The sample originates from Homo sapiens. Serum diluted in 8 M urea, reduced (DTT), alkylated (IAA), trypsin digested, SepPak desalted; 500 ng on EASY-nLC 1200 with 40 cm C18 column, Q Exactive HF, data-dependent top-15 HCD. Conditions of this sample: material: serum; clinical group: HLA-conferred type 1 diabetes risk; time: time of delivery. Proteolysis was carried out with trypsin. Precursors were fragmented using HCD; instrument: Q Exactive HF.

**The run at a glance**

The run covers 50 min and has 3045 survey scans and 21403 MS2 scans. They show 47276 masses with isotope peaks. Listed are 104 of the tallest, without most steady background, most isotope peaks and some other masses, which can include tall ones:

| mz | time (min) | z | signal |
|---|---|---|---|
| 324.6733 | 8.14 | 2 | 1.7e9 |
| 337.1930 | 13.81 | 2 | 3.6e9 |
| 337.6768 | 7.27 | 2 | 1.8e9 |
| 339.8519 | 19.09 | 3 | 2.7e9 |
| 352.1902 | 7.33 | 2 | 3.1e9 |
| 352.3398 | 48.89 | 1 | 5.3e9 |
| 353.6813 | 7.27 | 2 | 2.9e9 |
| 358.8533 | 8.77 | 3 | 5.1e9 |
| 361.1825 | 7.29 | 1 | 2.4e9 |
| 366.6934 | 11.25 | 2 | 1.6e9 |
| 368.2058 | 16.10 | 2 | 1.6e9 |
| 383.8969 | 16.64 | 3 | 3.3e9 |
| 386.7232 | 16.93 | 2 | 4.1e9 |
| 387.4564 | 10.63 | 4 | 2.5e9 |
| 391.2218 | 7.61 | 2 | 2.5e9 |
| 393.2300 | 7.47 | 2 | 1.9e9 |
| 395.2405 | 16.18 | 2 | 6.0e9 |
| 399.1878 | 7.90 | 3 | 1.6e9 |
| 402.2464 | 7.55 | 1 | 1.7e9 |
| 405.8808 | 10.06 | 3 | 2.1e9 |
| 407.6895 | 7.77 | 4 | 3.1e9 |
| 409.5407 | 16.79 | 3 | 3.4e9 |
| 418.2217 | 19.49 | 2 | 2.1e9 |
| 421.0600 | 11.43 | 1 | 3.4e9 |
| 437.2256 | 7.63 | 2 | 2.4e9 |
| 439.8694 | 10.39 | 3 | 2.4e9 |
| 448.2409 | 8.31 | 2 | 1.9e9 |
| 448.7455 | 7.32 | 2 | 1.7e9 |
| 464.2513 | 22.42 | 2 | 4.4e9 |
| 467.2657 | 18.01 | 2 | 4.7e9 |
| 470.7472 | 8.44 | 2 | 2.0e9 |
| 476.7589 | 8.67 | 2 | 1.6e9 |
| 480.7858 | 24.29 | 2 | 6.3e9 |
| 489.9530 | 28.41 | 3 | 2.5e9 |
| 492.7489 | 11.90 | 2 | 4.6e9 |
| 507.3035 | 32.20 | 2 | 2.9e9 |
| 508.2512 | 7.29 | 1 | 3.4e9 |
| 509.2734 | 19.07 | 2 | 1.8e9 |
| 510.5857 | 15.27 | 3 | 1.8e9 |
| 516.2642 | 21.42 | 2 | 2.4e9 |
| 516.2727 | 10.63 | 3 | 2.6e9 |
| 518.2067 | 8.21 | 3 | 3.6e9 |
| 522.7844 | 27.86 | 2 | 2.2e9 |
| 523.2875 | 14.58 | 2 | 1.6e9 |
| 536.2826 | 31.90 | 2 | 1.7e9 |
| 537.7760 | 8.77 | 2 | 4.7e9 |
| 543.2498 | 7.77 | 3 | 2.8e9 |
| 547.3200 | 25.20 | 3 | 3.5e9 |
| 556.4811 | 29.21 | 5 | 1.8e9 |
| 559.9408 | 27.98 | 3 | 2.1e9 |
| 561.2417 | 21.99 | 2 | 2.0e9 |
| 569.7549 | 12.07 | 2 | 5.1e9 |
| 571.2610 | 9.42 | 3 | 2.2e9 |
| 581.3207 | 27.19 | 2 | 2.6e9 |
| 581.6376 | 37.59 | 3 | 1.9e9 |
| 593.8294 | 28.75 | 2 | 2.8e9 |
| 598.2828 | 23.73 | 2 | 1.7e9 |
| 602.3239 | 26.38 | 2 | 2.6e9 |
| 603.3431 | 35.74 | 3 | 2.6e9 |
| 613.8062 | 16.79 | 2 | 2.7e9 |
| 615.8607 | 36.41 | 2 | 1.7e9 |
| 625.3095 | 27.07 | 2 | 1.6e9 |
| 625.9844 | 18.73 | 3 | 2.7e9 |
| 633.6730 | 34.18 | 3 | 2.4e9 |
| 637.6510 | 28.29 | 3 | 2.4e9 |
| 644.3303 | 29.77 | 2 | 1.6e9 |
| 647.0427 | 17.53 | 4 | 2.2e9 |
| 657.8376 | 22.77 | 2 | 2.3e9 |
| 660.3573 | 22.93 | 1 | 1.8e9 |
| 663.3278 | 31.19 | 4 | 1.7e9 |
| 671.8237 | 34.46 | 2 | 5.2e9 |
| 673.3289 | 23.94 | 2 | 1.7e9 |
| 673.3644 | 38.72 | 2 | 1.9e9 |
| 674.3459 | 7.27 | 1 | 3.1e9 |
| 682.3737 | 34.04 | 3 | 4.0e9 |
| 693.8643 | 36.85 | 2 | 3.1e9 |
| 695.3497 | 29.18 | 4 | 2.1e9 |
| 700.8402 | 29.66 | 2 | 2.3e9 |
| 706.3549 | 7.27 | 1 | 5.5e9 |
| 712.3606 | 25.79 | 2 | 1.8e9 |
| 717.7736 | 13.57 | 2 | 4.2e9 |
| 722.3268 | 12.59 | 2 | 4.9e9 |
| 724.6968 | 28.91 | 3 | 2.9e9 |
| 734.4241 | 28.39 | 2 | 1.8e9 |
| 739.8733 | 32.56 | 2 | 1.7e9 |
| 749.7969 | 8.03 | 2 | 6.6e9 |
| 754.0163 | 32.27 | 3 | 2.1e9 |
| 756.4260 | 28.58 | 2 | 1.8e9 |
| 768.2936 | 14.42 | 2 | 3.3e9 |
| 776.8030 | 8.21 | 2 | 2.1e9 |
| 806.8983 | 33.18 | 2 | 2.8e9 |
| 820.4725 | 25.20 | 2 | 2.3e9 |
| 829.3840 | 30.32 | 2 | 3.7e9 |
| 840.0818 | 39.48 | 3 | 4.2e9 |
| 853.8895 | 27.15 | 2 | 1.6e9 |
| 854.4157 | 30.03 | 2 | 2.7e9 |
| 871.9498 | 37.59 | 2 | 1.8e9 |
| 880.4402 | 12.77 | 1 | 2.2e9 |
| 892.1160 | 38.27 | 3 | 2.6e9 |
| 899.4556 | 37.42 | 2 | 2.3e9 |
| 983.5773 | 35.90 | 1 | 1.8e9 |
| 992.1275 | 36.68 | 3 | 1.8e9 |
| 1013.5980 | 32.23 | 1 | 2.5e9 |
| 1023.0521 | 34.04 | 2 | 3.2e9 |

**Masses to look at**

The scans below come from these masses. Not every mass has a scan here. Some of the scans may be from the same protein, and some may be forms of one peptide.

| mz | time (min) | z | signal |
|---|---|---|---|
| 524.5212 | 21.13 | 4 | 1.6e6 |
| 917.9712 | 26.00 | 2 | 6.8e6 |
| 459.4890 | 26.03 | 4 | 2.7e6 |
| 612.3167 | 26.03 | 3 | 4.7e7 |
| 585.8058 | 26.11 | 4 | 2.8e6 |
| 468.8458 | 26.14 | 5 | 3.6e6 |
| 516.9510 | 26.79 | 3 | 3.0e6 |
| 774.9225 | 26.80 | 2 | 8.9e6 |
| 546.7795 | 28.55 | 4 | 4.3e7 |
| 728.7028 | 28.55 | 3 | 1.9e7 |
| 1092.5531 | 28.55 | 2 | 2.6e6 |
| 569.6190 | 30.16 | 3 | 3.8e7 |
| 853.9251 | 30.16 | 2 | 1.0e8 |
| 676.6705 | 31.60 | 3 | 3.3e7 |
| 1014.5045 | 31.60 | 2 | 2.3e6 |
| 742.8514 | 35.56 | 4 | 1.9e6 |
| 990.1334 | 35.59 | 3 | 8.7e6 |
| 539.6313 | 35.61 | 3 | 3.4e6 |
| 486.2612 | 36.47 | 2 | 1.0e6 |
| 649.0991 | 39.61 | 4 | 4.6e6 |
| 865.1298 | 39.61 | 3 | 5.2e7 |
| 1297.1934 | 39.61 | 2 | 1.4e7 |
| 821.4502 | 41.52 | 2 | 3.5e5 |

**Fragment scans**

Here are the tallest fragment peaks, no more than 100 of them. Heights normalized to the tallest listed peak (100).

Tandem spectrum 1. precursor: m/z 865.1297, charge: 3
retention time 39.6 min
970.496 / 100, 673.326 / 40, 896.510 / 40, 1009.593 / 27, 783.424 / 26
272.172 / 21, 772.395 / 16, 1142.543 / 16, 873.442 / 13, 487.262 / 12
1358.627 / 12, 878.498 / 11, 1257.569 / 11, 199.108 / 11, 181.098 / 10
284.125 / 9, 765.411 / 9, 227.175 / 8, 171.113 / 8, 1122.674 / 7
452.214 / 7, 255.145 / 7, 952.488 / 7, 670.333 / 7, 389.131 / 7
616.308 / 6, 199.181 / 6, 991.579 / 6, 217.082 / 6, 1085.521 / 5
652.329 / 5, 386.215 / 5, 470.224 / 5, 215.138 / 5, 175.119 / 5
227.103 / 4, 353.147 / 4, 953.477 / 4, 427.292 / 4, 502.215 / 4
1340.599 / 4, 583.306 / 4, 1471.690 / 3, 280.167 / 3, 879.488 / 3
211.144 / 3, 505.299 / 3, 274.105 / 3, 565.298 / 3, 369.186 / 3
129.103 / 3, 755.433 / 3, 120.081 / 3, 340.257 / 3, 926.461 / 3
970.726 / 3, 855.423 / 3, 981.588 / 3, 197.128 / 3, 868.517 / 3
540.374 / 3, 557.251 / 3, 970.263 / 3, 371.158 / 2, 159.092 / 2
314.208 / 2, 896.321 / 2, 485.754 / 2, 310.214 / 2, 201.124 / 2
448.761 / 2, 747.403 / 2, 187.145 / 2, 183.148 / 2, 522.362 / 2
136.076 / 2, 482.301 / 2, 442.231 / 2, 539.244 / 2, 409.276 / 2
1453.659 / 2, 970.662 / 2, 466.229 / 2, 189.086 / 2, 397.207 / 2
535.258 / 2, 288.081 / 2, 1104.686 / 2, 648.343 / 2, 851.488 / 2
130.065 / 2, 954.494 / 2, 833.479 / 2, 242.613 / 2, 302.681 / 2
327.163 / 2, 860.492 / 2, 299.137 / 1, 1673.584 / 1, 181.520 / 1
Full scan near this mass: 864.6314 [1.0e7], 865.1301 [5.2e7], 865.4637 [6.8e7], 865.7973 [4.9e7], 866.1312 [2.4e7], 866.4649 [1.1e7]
Fragment annotation: 175.119: y_1 +R | 272.172: y_2 +P | 386.215: y_3 +N | 487.262: y_4 +T | 616.308: y_5 +E | 673.326: y_6 +G | 772.395: y_7 +V | 873.442: y_8 +T | 970.496: y_9 +P | 485.754: y_9++ | 1085.521: y_10 +D | 1142.543: y_11 +G | 1257.569: y_12 +D | 1358.627: y_13 +T | 1471.690: y_14 +L | 211.144: b_2 +LP | 397.207: b_4 +EG | 583.306: b_6 +SV | 670.333: b_7 +S | 783.424: b_8 +L | 896.510: b_9 +I | 1009.593: b_10 +I | 1122.674: b_11 +L | 255.145: y_2-NH3 | 369.186: y_3-NH3 | 855.423: y_8-H2O | 952.488: y_9-H2O | 953.477: y_9-NH3 | 1340.599: y_13-H2O | 466.229: b_5-H2O | 565.298: b_6-H2O | 652.329: b_7-H2O | 765.411: b_8-H2O | 878.498: b_9-H2O | 991.579: b_10-H2O | 183.148: a_2 | 755.433: a_8 | 868.517: a_9 | 171.113: PT-CO internal | 181.098: PT-H2O internal | 187.145: LT-CO internal | 189.086: TD-CO internal | 197.128: LT-H2O internal | 199.108: PT internal | 199.181: LI-CO internal | 201.124: SL internal | 215.138: LT internal | 217.082: TD internal | 227.103: PE internal | 227.175: LI internal | 274.105: EGS internal | 284.125: PEG internal | 288.081: DGD internal | 314.208: SLI internal | 340.257: LII internal | 371.158: PEGS internal | 389.131: TDGD internal | 427.292: SLII internal | 470.224: PEGSV internal
Possible identities:
- LPEGSVSLIILLTDGDPTVGETNPR (firm)

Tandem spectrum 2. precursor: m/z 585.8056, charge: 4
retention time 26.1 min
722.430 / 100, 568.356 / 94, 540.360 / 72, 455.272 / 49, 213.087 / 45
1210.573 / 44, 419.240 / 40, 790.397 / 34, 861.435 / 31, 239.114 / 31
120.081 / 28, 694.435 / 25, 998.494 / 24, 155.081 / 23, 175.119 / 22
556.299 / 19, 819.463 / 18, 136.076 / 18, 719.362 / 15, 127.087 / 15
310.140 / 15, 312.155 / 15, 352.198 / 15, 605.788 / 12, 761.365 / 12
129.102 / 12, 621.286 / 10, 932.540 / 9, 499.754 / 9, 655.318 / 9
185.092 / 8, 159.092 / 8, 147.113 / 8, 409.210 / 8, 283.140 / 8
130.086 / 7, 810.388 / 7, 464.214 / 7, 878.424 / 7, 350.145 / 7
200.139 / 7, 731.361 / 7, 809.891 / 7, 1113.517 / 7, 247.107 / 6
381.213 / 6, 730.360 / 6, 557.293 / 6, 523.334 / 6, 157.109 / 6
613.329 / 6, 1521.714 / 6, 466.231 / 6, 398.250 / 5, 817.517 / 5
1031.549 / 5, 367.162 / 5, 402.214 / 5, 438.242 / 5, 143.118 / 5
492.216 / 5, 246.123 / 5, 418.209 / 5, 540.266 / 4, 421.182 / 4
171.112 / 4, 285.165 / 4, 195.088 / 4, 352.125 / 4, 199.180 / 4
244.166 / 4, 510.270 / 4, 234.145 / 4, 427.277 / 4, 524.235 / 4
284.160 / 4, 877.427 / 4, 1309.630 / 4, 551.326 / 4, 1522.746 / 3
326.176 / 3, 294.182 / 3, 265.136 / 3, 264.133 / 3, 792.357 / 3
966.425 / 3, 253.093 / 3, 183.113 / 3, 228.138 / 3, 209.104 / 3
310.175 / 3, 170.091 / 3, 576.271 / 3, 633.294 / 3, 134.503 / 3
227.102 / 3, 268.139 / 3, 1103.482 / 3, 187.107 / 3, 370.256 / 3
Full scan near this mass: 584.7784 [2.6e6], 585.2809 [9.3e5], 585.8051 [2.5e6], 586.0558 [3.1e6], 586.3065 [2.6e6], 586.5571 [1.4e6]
Fragment annotation: 175.119: y_1 +R | 419.240: y_3 +PF | 556.299: y_4 +H | 719.362: y_5 +Y | 790.397: y_6 +A | 264.133: y_6+++ | 861.435: y_7 +A | 998.494: y_8 +H | 499.754: y_8++ | 1113.517: y_9 +D | 1210.573: y_10 +P | 605.788: y_10++ | 1309.630: y_11 +V | 655.318: y_11++ | 1521.714: y_13 +PD | 761.365: y_13++ | 809.891: y_14++ +P | 540.266: y_14+++ | 285.165: b_2 +RQ | 398.250: b_3 +L | 455.272: b_4 +G | 228.138: b_4++ | 568.356: b_5 +L | 722.430: b_7 +PG | 1031.549: b_10 +PPD | 157.109: y_1-H2O | 402.214: y_3-NH3 | 878.424: y_16-NH3++ | 268.139: b_2-NH3 | 438.242: b_4-NH3 | 551.326: b_5-NH3 | 370.256: a_3 | 427.277: a_4 | 540.360: a_5 | 694.435: a_7 | 127.087: PG-CO internal | 143.118: LG-CO internal | 155.081: PG internal | 171.112: LG internal | 185.092: PD-CO internal | 209.104: HA internal | 213.087: PD internal | 253.093: DH internal | 310.140: PPD internal | 312.155: PDV internal | 350.145: PDH internal | 367.162: GPPD internal | 409.210: PPDV internal | 421.182: PDHA internal | 464.214: PGPPD internal | 492.216: PDHAA internal | 524.235: PDVPD internal | 621.286: PPDVPD internal | 120.081: immonium F | 136.076: immonium Y | 810.388: y_14++ M+1
Possible identities:
- RQLGLPGPPDVPDHAAYHPFR (firm)

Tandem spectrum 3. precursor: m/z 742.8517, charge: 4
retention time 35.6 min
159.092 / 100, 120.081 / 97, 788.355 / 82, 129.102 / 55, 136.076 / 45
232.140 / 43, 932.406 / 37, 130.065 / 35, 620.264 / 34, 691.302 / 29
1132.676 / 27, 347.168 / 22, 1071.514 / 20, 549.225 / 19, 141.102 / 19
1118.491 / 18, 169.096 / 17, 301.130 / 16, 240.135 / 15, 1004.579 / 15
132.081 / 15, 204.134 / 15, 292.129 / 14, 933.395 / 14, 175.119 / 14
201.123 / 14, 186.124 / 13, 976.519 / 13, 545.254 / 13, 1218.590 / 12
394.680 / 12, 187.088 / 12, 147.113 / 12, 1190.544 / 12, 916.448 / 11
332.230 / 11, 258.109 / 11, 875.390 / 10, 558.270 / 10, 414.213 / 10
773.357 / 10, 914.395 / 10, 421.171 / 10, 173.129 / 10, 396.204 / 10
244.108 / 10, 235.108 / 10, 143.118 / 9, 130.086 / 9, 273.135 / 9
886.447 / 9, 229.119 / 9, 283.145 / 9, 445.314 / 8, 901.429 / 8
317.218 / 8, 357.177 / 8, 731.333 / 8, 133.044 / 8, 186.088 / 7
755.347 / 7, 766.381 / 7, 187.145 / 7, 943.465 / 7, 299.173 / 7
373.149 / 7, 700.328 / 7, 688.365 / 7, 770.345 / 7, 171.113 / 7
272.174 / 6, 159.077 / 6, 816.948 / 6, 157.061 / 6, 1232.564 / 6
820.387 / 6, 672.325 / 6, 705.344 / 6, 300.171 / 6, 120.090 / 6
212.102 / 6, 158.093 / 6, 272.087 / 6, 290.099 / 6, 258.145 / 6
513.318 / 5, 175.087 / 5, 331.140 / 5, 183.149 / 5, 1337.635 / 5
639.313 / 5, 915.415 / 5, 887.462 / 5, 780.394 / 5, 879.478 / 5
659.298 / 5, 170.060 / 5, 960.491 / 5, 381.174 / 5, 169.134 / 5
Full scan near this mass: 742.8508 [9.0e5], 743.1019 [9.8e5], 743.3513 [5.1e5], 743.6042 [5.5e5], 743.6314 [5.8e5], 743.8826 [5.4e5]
Fragment annotation: 175.119: y_1 +R | 232.140: y_2 +G | 347.168: y_3 +D | 549.225: y_5 +SD | 620.264: y_6 +A | 691.302: y_7 +A | 788.355: y_8 +P | 394.680: y_8++ | 875.390: y_9 +S | 932.406: y_10 +G | 1118.491: y_11 +W | 235.108: b_2 +FS | 558.270: b_5 +SHV | 773.357: b_8 +GGT | 886.447: b_9 +L | 943.465: b_10 +G | 1071.514: b_11 +Q | 1218.590: b_12 +F | 158.093: y_1-NH3 | 770.345: y_8-H2O | 914.395: y_10-H2O | 141.102: PA-CO internal | 143.118: LG-CO internal | 159.077: GT internal | 169.096: PA internal | 171.113: LG internal | 186.088: GQ internal | 201.123: EV-CO internal | 229.119: EV internal | 240.135: PAA internal | 244.108: WG internal | 258.109: QE internal | 272.174: LW-CO internal | 292.129: YQ internal | 299.173: LGQ internal | 300.171: LW internal | 331.140: WGS internal | 357.177: QEV internal | 421.171: YQE internal | 120.081: immonium F | 136.076: immonium Y | 159.092: immonium W
Possible identities:
- FSSHVGGTLGQFYQEVLWGSPAASDDGR (firm)
Probably mixed in: KHYLMWGLSSDFWGEKPNLSYIIGK (4+, m/z 743.13): 147.113: y_1 | 204.134: y_2 | 317.218: y_3 | 916.448: b_7 | 1004.579: y_9 | 1132.676: y_10

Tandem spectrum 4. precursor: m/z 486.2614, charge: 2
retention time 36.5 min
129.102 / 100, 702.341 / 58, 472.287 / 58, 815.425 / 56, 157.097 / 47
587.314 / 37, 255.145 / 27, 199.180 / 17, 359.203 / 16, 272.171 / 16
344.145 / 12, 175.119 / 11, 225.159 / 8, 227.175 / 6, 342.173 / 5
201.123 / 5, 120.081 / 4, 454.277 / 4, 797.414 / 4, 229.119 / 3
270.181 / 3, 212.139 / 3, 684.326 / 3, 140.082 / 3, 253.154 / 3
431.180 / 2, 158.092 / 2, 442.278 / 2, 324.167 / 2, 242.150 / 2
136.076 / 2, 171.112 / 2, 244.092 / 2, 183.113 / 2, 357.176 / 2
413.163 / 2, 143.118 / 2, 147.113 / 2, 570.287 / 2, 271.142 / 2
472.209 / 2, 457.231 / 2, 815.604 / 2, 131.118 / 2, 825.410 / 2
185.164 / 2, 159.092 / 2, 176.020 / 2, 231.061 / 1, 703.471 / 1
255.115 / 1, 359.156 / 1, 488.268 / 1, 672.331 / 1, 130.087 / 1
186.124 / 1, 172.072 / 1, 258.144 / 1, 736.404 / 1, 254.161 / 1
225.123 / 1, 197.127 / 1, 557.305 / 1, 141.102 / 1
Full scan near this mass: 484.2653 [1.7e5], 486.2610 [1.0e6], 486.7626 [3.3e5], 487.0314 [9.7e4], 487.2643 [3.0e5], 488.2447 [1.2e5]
Fragment annotation: 175.119: y_1 +R | 272.171: y_2 +P | 359.203: y_3 +S | 472.287: y_4 +L | 587.314: y_5 +D | 702.341: y_6 +D | 815.425: y_7 +L | 157.097: b_1 +[+43.0058]-I | 270.181: b_2 +L | 158.092: y_1-NH3 | 254.161: y_2-H2O | 255.145: y_2-NH3 | 454.277: y_4-H2O | 570.287: y_5-NH3 | 684.326: y_6-H2O | 129.102: a_1 | 183.113: LS-H2O internal | 201.123: LS internal | 229.119: LD internal | 231.061: DD internal | 344.145: LDD internal | 431.180: DDLS internal | 457.231: LDDL internal
Possible identities:
- [+43.0058]-ILDDLSPR (good)

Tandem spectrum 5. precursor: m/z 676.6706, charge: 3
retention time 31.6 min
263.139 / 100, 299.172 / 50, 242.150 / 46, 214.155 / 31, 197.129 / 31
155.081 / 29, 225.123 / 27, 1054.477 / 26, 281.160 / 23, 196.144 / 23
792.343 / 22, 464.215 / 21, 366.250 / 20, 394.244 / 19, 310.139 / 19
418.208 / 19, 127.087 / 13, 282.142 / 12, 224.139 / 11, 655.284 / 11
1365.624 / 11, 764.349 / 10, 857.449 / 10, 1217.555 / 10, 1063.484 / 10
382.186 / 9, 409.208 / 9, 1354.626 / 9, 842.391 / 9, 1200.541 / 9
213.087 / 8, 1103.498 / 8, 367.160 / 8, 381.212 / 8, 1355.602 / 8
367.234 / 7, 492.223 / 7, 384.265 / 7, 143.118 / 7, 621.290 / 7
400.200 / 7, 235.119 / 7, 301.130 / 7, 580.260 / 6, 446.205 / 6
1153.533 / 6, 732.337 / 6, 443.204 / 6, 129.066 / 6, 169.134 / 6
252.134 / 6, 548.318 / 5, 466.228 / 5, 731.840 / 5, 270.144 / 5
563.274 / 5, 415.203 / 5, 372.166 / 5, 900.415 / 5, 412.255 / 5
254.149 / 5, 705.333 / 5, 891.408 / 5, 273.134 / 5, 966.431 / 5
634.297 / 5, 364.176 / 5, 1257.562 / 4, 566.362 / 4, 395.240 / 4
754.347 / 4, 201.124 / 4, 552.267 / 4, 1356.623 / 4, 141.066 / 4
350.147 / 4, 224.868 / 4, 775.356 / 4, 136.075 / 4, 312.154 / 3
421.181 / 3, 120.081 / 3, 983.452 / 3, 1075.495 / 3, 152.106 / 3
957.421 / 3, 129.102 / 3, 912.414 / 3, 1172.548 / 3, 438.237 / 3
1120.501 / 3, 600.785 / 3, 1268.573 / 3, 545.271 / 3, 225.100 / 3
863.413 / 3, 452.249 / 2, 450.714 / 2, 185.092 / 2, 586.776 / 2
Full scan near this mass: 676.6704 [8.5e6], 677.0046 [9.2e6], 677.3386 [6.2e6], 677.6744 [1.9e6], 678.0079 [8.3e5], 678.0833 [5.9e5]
Fragment annotation: 263.139: y_2 +PF | 400.200: y_3 +H | 634.297: y_5 +AY | 705.333: y_6 +A | 842.391: y_7 +H | 957.421: y_8 +D | 1054.477: y_9 +P | 1153.533: y_10 +V | 1268.573: y_11 +D | 1365.624: y_12 +P | 731.840: y_13++ +P | 242.150: b_2 +QL | 299.172: b_3 +G | 412.255: b_4 +L | 382.186: y_3-H2O | 224.139: b_2-H2O | 225.123: b_2-NH3 | 281.160: b_3-H2O | 282.142: b_3-NH3 | 394.244: b_4-H2O | 548.318: b_6-H2O | 857.449: b_9-H2O | 214.155: a_2 | 127.087: PG-CO internal | 155.081: PG internal | 169.134: VP-CO internal | 185.092: PD-CO internal | 197.129: VP internal | 213.087: PD internal | 235.119: HP internal | 252.134: PGP internal | 273.134: YH-CO internal | 301.130: YH internal | 310.139: PPD internal | 312.154: PDV internal | 350.147: PDH internal | 367.160: GPPD internal | 372.166: AYH internal | 409.208: PPDV internal | 421.181: PDHA internal | 443.204: HAAY internal | 464.215: PGPPD internal | 492.223: PDHAA internal | 621.290: PPDVPD internal | 655.284: PDHAAY internal | 120.081: immonium F | 136.075: immonium Y | 732.337: y_13++ M+1
Possible identities:
- QLGLPGPPDVPDHAAYHPF (firm)

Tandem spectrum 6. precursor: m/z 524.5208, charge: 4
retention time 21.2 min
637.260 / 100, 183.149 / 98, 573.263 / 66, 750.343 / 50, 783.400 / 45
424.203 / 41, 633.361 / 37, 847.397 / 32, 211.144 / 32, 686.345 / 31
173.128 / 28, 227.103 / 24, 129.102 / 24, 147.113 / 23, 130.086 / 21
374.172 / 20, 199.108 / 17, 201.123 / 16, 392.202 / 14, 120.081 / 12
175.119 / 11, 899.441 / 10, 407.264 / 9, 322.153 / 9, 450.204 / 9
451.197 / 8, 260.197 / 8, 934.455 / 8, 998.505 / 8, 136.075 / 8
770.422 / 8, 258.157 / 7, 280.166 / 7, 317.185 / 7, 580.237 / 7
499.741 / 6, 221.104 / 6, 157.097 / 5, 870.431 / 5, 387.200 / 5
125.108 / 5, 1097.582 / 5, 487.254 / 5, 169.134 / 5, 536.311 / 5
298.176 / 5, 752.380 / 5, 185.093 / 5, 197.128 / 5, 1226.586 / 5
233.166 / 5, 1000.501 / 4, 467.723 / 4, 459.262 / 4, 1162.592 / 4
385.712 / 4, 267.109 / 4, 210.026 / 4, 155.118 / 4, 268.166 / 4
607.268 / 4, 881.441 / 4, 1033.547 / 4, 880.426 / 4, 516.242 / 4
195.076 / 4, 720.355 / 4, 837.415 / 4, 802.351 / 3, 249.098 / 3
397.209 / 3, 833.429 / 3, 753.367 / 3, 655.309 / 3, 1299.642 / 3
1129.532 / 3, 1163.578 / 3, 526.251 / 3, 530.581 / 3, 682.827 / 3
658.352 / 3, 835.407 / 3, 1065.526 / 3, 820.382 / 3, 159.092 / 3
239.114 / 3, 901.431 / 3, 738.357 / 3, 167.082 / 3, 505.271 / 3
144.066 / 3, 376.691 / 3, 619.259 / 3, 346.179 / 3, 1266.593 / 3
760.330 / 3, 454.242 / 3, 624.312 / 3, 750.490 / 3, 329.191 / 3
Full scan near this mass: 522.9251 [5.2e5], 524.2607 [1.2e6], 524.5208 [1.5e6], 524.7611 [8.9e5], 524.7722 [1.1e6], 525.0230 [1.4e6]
Fragment annotation: 147.113: y_1 +K | 260.197: y_2 +L | 407.264: y_3 +F | 536.311: y_4 +E | 633.361: y_5 +P | 317.185: y_5++ | 770.422: y_6 +H | 385.712: y_6++ | 998.505: y_17++ | 197.128: b_2 +VP | 397.209: b_4 +EA | 499.741: b_9++ | 129.102: y_1-H2O | 130.086: y_1-NH3 | 833.429: b_8-H2O | 1033.547: b_10-CH4SO | 169.134: a_2 | 298.176: a_3 | 120.081: immonium F
Possible identities:
- VPEARPNSM[+15.9949]VVEHPEFLK (firm)
Probably mixed in: LSPLGEEM[+15.9949]R (2+, m/z 524.26): 175.119: y_1 | 201.123: b_2 | 322.153: y_2 | 451.197: y_3 | 580.237: y_4 | 637.260: y_5 | 750.343: y_6 | 847.397: y_7

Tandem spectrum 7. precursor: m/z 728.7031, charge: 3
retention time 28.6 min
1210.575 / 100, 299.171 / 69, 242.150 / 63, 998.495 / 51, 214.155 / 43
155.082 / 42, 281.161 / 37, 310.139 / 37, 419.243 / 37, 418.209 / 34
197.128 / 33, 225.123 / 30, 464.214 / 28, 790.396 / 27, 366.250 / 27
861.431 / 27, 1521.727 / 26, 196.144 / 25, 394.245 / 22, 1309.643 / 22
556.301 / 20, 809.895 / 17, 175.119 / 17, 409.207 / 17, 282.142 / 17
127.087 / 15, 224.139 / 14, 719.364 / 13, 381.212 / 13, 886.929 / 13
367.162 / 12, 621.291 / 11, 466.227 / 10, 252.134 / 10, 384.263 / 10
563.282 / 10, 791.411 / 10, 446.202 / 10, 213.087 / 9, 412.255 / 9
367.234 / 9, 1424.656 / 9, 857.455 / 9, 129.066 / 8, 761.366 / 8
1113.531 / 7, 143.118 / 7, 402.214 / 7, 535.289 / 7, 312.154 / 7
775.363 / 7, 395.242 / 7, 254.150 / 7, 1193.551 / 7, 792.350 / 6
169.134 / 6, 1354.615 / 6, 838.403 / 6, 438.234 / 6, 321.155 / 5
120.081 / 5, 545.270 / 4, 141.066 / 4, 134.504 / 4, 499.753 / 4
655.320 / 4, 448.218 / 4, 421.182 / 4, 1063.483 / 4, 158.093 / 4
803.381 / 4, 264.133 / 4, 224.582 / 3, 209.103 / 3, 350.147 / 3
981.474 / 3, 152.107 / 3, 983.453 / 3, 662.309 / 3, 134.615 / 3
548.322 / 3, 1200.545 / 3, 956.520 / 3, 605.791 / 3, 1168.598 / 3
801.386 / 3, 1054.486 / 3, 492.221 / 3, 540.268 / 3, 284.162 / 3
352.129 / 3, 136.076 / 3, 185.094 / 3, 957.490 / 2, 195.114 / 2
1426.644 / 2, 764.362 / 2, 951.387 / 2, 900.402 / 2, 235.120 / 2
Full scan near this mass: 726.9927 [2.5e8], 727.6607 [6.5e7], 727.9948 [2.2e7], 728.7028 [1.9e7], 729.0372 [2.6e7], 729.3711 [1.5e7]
Relative to scan 5, the neutral mass is about 156.10 Da heavier. The peaks in common include scan 5's b_2, b_3 and b_4. Shifted by that mass: scan 5's y_2 to 419.243 (y_3 here), y_3 to 556.301 (y_4 here), y_5 to 790.396 (y_6 here), y_6 to 861.431 (y_7 here), y_7 to 998.495 (y_8 here).
Fragment annotation: 175.119: y_1 +R | 419.243: y_3 +PF | 556.301: y_4 +H | 719.364: y_5 +Y | 790.396: y_6 +A | 861.431: y_7 +A | 998.495: y_8 +H | 499.753: y_8++ | 1113.531: y_9 +D | 1210.575: y_10 +P | 605.791: y_10++ | 1309.643: y_11 +V | 655.320: y_11++ | 1424.656: y_12 +D | 1521.727: y_13 +P | 761.366: y_13++ | 809.895: y_14++ +P | 838.403: y_15++ +G | 886.929: y_16++ +P | 242.150: b_2 +QL | 299.171: b_3 +G | 412.255: b_4 +L | 158.093: y_1-NH3 | 402.214: y_3-NH3 | 981.474: y_8-NH3 | 1193.551: y_10-NH3 | 801.386: y_14-NH3++ | 224.139: b_2-H2O | 225.123: b_2-NH3 | 281.161: b_3-H2O | 282.142: b_3-NH3 | 394.245: b_4-H2O | 548.322: b_6-H2O | 857.455: b_9-H2O | 956.520: b_10-H2O | 957.490: b_10-NH3 | 1168.598: b_12-H2O | 214.155: a_2 | 384.263: a_4 | 127.087: PG-CO internal | 155.082: PG internal | 169.134: VP-CO internal | 185.094: PD-CO internal | 195.114: PP internal | 197.128: VP internal | 209.103: HA internal | 213.087: PD internal | 235.120: HP internal | 252.134: PGP internal | 310.139: PPD internal | 312.154: PDV internal | 350.147: PDH internal | 367.162: GPPD internal | 409.207: PPDV internal | 421.182: PDHA internal | 464.214: PGPPD internal | 492.221: PDHAA internal | 563.282: PGPPDV internal | 621.291: PPDVPD internal | 120.081: immonium F | 136.076: immonium Y
Possible identities:
- QLGLPGPPDVPDHAAYHPFR (firm)

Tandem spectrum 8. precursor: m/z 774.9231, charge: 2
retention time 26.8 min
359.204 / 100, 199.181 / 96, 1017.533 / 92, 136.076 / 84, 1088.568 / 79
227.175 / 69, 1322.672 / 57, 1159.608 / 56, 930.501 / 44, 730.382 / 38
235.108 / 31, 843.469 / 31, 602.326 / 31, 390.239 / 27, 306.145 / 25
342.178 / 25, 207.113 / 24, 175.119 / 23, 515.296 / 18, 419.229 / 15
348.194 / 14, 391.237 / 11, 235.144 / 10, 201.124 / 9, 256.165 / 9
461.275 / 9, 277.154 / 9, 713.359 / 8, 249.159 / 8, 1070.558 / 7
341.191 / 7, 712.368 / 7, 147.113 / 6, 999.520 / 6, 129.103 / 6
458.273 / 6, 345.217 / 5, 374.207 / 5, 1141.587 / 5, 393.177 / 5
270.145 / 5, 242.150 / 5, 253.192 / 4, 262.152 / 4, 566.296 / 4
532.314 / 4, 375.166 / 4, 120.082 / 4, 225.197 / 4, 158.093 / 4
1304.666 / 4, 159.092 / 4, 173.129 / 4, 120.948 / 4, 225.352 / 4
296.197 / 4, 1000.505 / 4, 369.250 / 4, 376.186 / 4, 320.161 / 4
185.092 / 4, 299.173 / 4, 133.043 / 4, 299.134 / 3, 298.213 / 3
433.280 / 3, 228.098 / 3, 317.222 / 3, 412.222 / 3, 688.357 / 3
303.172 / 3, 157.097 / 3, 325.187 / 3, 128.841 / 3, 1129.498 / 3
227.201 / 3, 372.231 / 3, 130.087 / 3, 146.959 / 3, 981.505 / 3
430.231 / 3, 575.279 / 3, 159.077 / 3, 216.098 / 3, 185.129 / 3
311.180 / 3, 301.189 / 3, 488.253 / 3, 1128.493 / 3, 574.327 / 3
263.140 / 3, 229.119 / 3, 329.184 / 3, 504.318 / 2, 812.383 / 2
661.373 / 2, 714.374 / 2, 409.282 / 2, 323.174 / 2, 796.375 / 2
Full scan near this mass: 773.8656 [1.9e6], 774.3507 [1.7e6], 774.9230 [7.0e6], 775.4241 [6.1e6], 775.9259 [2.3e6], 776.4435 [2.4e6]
Fragment annotation: 175.119: y_1 +R | 262.152: y_2 +S | 359.204: y_3 +P | 458.273: y_4 +V | 515.296: y_5 +G | 602.326: y_6 +S | 730.382: y_7 +Q | 843.469: y_8 +L | 930.501: y_9 +S | 1017.533: y_10 +S | 1088.568: y_11 +A | 1159.608: y_12 +A | 1322.672: y_13 +Y | 227.175: b_2 +LI | 390.239: b_3 +Y | 461.275: b_4 +A | 532.314: b_5 +A | 158.093: y_1-NH3 | 341.191: y_3-H2O | 342.178: y_3-NH3 | 712.368: y_7-H2O | 713.359: y_7-NH3 | 999.520: y_10-H2O | 1000.505: y_10-NH3 | 1070.558: y_11-H2O | 1141.587: y_12-H2O | 1304.666: y_13-H2O | 372.231: b_3-H2O | 199.181: a_2 | 433.280: a_4 | 504.318: a_5 | 129.103: GV-CO internal | 157.097: GV internal | 159.077: AS internal | 173.129: SL-CO internal | 185.092: PS internal | 201.124: SL internal | 207.113: YA-CO internal | 216.098: QS internal | 235.108: YA internal | 242.150: LQ internal | 249.159: IY-CO internal | 277.154: IY internal | 306.145: YAA internal | 329.184: SLQ internal | 348.194: IYA internal | 393.177: YAAS internal | 419.229: IYAA internal | 136.076: immonium Y
Possible identities:
- LIYAASSLQSGVPSR (firm)

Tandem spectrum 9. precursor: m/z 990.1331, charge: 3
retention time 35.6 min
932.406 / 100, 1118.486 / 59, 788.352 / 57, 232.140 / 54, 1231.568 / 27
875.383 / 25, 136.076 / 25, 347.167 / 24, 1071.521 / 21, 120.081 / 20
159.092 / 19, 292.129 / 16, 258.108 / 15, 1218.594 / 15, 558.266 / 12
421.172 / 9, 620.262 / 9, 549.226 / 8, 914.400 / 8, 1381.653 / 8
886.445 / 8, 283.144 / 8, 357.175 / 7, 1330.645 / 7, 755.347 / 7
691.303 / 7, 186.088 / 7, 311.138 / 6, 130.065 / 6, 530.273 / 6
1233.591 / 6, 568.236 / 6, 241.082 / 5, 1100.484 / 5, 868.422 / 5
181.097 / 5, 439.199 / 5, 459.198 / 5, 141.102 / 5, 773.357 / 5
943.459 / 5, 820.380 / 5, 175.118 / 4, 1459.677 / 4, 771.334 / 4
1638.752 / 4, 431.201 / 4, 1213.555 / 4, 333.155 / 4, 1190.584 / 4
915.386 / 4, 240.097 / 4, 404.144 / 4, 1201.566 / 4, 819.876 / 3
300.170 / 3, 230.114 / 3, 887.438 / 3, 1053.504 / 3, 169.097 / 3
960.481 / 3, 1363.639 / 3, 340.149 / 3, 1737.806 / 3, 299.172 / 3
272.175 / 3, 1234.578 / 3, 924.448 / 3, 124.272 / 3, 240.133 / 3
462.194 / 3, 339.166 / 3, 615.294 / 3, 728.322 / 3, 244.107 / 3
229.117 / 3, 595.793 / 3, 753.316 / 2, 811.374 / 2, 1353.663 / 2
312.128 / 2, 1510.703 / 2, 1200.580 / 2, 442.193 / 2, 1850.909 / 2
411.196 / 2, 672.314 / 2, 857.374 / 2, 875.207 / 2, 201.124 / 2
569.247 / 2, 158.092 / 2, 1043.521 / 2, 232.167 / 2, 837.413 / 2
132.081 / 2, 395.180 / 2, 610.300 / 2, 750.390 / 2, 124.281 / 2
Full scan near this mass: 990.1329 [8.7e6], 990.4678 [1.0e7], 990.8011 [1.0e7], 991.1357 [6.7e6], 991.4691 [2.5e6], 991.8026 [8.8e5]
The same neutral mass as scan 3, in a different charge state and at about the same time. The peaks in common include scan 3's y_3, y_5, y_6, y_7, y_8, y_9, y_10 and y_11.
Fragment annotation: 175.118: y_1 +R | 232.140: y_2 +G | 347.167: y_3 +D | 462.194: y_4 +D | 549.226: y_5 +S | 620.262: y_6 +A | 691.303: y_7 +A | 788.352: y_8 +P | 875.383: y_9 +S | 932.406: y_10 +G | 1118.486: y_11 +W | 1231.568: y_12 +L | 1330.645: y_13 +V | 1459.677: y_14 +E | 459.198: b_4 | 558.266: b_5 +V | 615.294: b_6 +G | 672.314: b_7 +G | 773.357: b_8 +T | 886.445: b_9 +L | 943.459: b_10 +G | 1071.521: b_11 +Q | 1218.594: b_12 +F | 1381.653: b_13 +Y | 1638.752: b_15 +QE | 819.876: b_15++ | 1737.806: b_16 +V | 1850.909: b_17 +L | 158.092: y_1-NH3 | 771.334: y_8-NH3 | 857.374: y_9-H2O | 914.400: y_10-H2O | 915.386: y_10-NH3 | 1100.484: y_11-H2O | 1213.555: y_12-H2O | 868.422: b_9-H2O | 1053.504: b_11-H2O | 1200.580: b_12-H2O | 1201.566: b_12-NH3 | 1363.639: b_13-H2O | 811.374: b_15-NH3++ | 431.201: a_4 | 530.273: a_5 | 1043.521: a_11 | 1353.663: a_13 | 141.102: PA-CO internal | 169.097: PA internal | 186.088: GQ internal | 201.124: EV-CO internal | 229.117: EV internal | 230.114: AAS internal | 240.097: QE-H2O internal | 240.133: PAA internal | 244.107: WG internal | 258.108: QE internal | 272.175: LW-CO internal | 283.144: FY-CO internal | 292.129: YQ internal | 299.172: LGQ internal | 300.170: LW internal | 311.138: FY internal | 312.128: SSH internal | 333.155: GQF internal | 339.166: QEV-H2O internal | 357.175: QEV internal | 411.196: SSHV internal | 421.172: YQE internal | 439.199: QFY internal | 442.193: PAASD internal | 568.236: FYQE internal | 120.081: immonium F | 136.076: immonium Y | 159.092: immonium W | 820.380: b_15++ M+1
Possible identities:
- FSSHVGGTLGQFYQEVLWGSPAASDDGR (firm)

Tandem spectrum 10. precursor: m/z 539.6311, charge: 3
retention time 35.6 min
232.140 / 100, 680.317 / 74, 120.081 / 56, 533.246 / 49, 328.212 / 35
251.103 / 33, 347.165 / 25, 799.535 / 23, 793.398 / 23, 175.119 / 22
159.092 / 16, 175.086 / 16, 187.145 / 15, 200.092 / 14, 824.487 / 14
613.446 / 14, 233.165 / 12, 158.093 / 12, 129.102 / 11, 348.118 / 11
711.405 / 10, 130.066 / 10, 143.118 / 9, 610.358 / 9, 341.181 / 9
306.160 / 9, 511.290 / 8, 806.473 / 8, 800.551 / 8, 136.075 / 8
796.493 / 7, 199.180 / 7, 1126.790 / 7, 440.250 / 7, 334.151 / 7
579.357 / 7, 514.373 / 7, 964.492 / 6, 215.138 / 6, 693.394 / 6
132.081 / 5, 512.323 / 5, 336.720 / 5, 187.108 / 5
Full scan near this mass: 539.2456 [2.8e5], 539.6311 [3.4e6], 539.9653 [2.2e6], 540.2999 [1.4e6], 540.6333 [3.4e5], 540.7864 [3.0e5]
Fragment annotation: 175.119: y_1 +R | 232.140: y_2 +G | 347.165: y_3 +D | 533.246: y_4 +W | 680.317: y_5 +F | 793.398: y_6 +L | 341.181: b_3 +PDK | 440.250: b_4 +V | 711.405: b_7 +TIG | 824.487: b_8 +L | 158.093: y_1-NH3 | 693.394: b_7-H2O | 806.473: b_8-H2O | 796.493: a_8 | 187.145: TI-CO internal | 215.138: TI internal | 120.081: immonium F | 159.092: immonium W
Possible identities:
- PDKVTIGLLFWDGR (firm)

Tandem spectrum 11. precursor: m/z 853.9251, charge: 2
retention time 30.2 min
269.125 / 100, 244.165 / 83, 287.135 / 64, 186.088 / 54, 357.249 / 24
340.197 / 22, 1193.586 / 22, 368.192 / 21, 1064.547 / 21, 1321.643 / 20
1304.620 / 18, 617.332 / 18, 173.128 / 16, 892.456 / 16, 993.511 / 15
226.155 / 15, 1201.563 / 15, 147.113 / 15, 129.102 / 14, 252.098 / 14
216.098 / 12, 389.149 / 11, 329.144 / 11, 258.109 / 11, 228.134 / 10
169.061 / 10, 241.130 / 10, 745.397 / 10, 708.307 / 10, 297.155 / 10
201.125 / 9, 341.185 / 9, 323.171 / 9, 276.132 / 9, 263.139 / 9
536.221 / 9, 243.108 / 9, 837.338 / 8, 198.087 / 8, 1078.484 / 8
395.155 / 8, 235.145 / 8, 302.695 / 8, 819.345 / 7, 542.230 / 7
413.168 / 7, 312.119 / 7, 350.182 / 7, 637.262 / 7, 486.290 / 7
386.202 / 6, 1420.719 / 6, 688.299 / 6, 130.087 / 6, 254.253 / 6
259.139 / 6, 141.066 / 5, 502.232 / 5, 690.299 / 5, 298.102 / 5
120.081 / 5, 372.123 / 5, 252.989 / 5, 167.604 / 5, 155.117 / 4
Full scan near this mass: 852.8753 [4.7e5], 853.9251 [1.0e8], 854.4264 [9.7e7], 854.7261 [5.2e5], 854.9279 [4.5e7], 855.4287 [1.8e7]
Fragment annotation: 147.113: y_1 +K | 244.165: y_2 +P | 357.249: y_3 +L | 486.290: y_4 +E | 617.332: y_5 +M | 745.397: y_6 +Q | 892.456: y_7 +F | 993.511: y_8 +T | 1064.547: y_9 +A | 1193.586: y_10 +E | 1321.643: y_11 +Q | 1420.719: y_12 +V | 186.088: b_2 +AN | 287.135: b_3 +T | 386.202: b_4 +V | 129.102: y_1-H2O | 130.087: y_1-NH3 | 226.155: y_2-H2O | 1304.620: y_11-NH3 | 169.061: b_2-NH3 | 269.125: b_3-H2O | 368.192: b_4-H2O | 259.139: a_3 | 173.128: TV-CO internal | 198.087: NT-H2O internal | 201.125: TV internal | 216.098: NT internal | 228.134: VQ internal | 258.109: QE internal | 276.132: FQ internal | 329.144: QEA internal | 389.149: QME internal | 502.232: QMEL internal | 536.221: FQME internal | 120.081: immonium F
Possible identities:
- ANTVQEATFQMELPK (firm)

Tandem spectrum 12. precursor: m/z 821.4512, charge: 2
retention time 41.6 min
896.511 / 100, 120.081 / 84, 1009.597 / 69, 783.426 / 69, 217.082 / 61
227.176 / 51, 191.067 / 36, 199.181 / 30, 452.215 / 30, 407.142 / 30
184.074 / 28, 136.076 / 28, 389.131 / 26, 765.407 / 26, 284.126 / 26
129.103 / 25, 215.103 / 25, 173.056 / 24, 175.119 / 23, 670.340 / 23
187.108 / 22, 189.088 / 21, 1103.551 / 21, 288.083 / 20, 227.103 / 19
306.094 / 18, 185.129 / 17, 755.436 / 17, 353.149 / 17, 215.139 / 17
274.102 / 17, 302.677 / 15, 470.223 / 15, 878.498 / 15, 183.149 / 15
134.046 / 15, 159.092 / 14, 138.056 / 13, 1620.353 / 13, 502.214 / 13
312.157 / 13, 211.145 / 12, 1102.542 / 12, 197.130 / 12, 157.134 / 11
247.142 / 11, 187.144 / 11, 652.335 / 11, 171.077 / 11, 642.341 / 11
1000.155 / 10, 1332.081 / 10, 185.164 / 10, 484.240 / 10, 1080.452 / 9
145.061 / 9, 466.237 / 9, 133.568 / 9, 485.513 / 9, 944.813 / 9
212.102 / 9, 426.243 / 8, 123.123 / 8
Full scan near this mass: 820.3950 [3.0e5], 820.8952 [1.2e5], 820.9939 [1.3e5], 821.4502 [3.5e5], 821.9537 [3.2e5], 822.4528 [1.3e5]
Against scan 1, the neutral mass is about 951.48 Da lighter. The peaks in common include that scan's b_2, b_7, b_8, b_9 and b_10. Moved by the same mass: scan 1's y_10 to 134.046 (y_1 here), y_11 to 191.067 (y_2 here), y_12 to 306.094 (y_3 here), y_13 to 407.142 (y_4 here).
Fragment annotation: 134.046: y_1 +D | 191.067: y_2 +G | 306.094: y_3 +D | 407.142: y_4 +T | 211.145: b_2 +LP | 484.240: b_5 +EGS | 670.340: b_7 +VS | 783.426: b_8 +L | 896.511: b_9 +I | 1009.597: b_10 +I | 173.056: y_2-H2O | 288.083: y_3-H2O | 389.131: y_4-H2O | 502.214: y_5-H2O | 652.335: b_7-H2O | 878.498: b_9-H2O | 183.149: a_2 | 755.436: a_8 | 274.102: EGS internal | 284.126: PEG internal | 470.223: PEGSV internal
Possible identities:
- LPEGSVSLIILLTDGD (firm)

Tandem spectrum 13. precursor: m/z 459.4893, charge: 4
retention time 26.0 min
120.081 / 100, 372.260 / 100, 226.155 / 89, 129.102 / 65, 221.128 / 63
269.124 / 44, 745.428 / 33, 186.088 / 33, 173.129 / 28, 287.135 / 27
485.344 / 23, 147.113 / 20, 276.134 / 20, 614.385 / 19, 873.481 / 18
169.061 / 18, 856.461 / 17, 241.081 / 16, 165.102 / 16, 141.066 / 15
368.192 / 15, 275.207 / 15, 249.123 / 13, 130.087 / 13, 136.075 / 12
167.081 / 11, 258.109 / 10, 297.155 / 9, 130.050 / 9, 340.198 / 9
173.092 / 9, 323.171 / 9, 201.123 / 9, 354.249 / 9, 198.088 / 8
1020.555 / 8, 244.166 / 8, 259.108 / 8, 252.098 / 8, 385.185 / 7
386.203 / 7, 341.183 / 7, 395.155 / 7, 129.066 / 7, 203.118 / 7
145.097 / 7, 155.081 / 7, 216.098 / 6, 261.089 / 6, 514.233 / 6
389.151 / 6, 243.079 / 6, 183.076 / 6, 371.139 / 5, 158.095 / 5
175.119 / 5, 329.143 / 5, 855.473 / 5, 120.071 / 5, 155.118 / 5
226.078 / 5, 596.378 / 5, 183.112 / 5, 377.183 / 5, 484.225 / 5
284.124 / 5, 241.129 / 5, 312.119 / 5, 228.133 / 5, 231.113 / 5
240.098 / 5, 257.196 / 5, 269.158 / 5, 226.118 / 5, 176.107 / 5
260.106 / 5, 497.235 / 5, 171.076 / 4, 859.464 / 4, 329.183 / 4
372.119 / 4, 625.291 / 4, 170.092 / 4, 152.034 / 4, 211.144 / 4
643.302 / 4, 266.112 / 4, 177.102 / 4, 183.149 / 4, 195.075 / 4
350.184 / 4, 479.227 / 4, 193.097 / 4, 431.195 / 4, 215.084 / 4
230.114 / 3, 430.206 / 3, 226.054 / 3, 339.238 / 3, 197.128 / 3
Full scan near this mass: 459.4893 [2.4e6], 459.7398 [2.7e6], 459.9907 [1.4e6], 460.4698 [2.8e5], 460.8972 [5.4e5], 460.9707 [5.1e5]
Against scan 11, this peptide measures about 128.09 Da heavier. The peaks in common include that scan's b_2, b_3, b_4 and y_1. Shifted by that mass: that scan's y_2 to 372.260 (y_3 here), y_3 to 485.344 (y_4 here), y_4 to 614.385 (y_5 here), y_5 to 745.428 (y_6 here), y_6 to 873.481 (y_7 here).
Fragment annotation: 147.113: y_1 +K | 275.207: y_2 +K | 372.260: y_3 +P | 485.344: y_4 +L | 614.385: y_5 +E | 745.428: y_6 +M | 873.481: y_7 +Q | 1020.555: y_8 +F | 186.088: b_2 +AN | 287.135: b_3 +T | 386.203: b_4 +V | 643.302: b_6 +QE | 129.102: y_1-H2O | 130.087: y_1-NH3 | 257.196: y_2-H2O | 354.249: y_3-H2O | 596.378: y_5-H2O | 855.473: y_7-H2O | 856.461: y_7-NH3 | 169.061: b_2-NH3 | 269.124: b_3-H2O | 368.192: b_4-H2O | 497.235: b_5-NH3 | 625.291: b_6-H2O | 158.095: a_2 | 145.097: AT-CO internal | 155.081: AT-H2O internal | 173.092: AT internal | 173.129: TV-CO internal | 183.112: TV-H2O internal | 183.149: LP-CO internal | 198.088: NT-H2O internal | 201.123: TV internal | 211.144: LP internal | 216.098: NT internal | 221.128: TF-CO internal | 226.155: PK internal | 228.133: VQ internal | 230.114: QE-CO internal | 231.113: TF-H2O internal | 240.098: QE-H2O internal | 243.079: ME-H2O internal | 249.123: TF internal | 258.109: QE internal | 260.106: QM internal | 261.089: ME internal | 276.134: FQ internal | 329.143: QEA internal | 329.183: TVQ internal | 339.238: LPK internal | 371.139: QME-H2O internal | 377.183: TFQ internal | 389.151: QME internal | 120.081: immonium F
Possible identities:
- ANTVQEATFQMELPKK (firm)

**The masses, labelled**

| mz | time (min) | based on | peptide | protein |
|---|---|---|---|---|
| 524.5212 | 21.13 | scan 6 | VPEARPNSM[+15.9949]VVEHPEFLK | GSN |
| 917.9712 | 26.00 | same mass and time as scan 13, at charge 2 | ANTVQEATFQMELPKK | ITIH4 |
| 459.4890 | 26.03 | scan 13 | ANTVQEATFQMELPKK | ITIH4 |
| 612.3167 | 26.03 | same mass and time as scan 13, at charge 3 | ANTVQEATFQMELPKK | ITIH4 |
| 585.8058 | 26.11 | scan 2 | RQLGLPGPPDVPDHAAYHPFR | ITIH4 |
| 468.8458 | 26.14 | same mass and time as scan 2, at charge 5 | RQLGLPGPPDVPDHAAYHPFR | ITIH4 |
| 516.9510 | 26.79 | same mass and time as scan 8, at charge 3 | LIYAASSLQSGVPSR | IGKV1D-12 (or a close relative) |
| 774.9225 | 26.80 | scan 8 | LIYAASSLQSGVPSR | IGKV1D-12 (or a close relative) |
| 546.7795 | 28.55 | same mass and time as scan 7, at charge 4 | QLGLPGPPDVPDHAAYHPFR | ITIH4 |
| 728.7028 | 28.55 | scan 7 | QLGLPGPPDVPDHAAYHPFR | ITIH4 |
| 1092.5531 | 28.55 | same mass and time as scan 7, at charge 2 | QLGLPGPPDVPDHAAYHPFR | ITIH4 |
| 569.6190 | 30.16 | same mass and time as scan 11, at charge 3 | ANTVQEATFQMELPK | ITIH4 |
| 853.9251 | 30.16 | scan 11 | ANTVQEATFQMELPK | ITIH4 |
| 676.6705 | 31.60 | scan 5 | QLGLPGPPDVPDHAAYHPF | ITIH4 |
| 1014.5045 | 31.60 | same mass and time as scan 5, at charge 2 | QLGLPGPPDVPDHAAYHPF | ITIH4 |
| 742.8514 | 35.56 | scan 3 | FSSHVGGTLGQFYQEVLWGSPAASDDGR | ITIH4 |
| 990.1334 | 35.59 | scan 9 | FSSHVGGTLGQFYQEVLWGSPAASDDGR | ITIH4 |
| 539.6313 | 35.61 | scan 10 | PDKVTIGLLFWDGR | ITIH4 |
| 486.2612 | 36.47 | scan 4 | [+43.0058]-ILDDLSPR | ITIH4 |
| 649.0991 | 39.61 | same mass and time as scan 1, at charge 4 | LPEGSVSLIILLTDGDPTVGETNPR | ITIH4 |
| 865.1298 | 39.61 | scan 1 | LPEGSVSLIILLTDGDPTVGETNPR | ITIH4 |
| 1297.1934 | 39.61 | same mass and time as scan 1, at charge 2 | LPEGSVSLIILLTDGDPTVGETNPR | ITIH4 |
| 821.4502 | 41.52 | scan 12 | LPEGSVSLIILLTDGD | ITIH4 |

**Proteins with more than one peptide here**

- Scans 1, 2, 3, 4, 5, 7, 9, 10, 11, 12 and 13: 10 peptides of Inter-alpha-trypsin inhibitor heavy chain H4 (ITIH4, Q14624). These scans cover residues 61-76, 300-307, 372-396, 668-688, 840-853 and 867-894 of its 930 residues.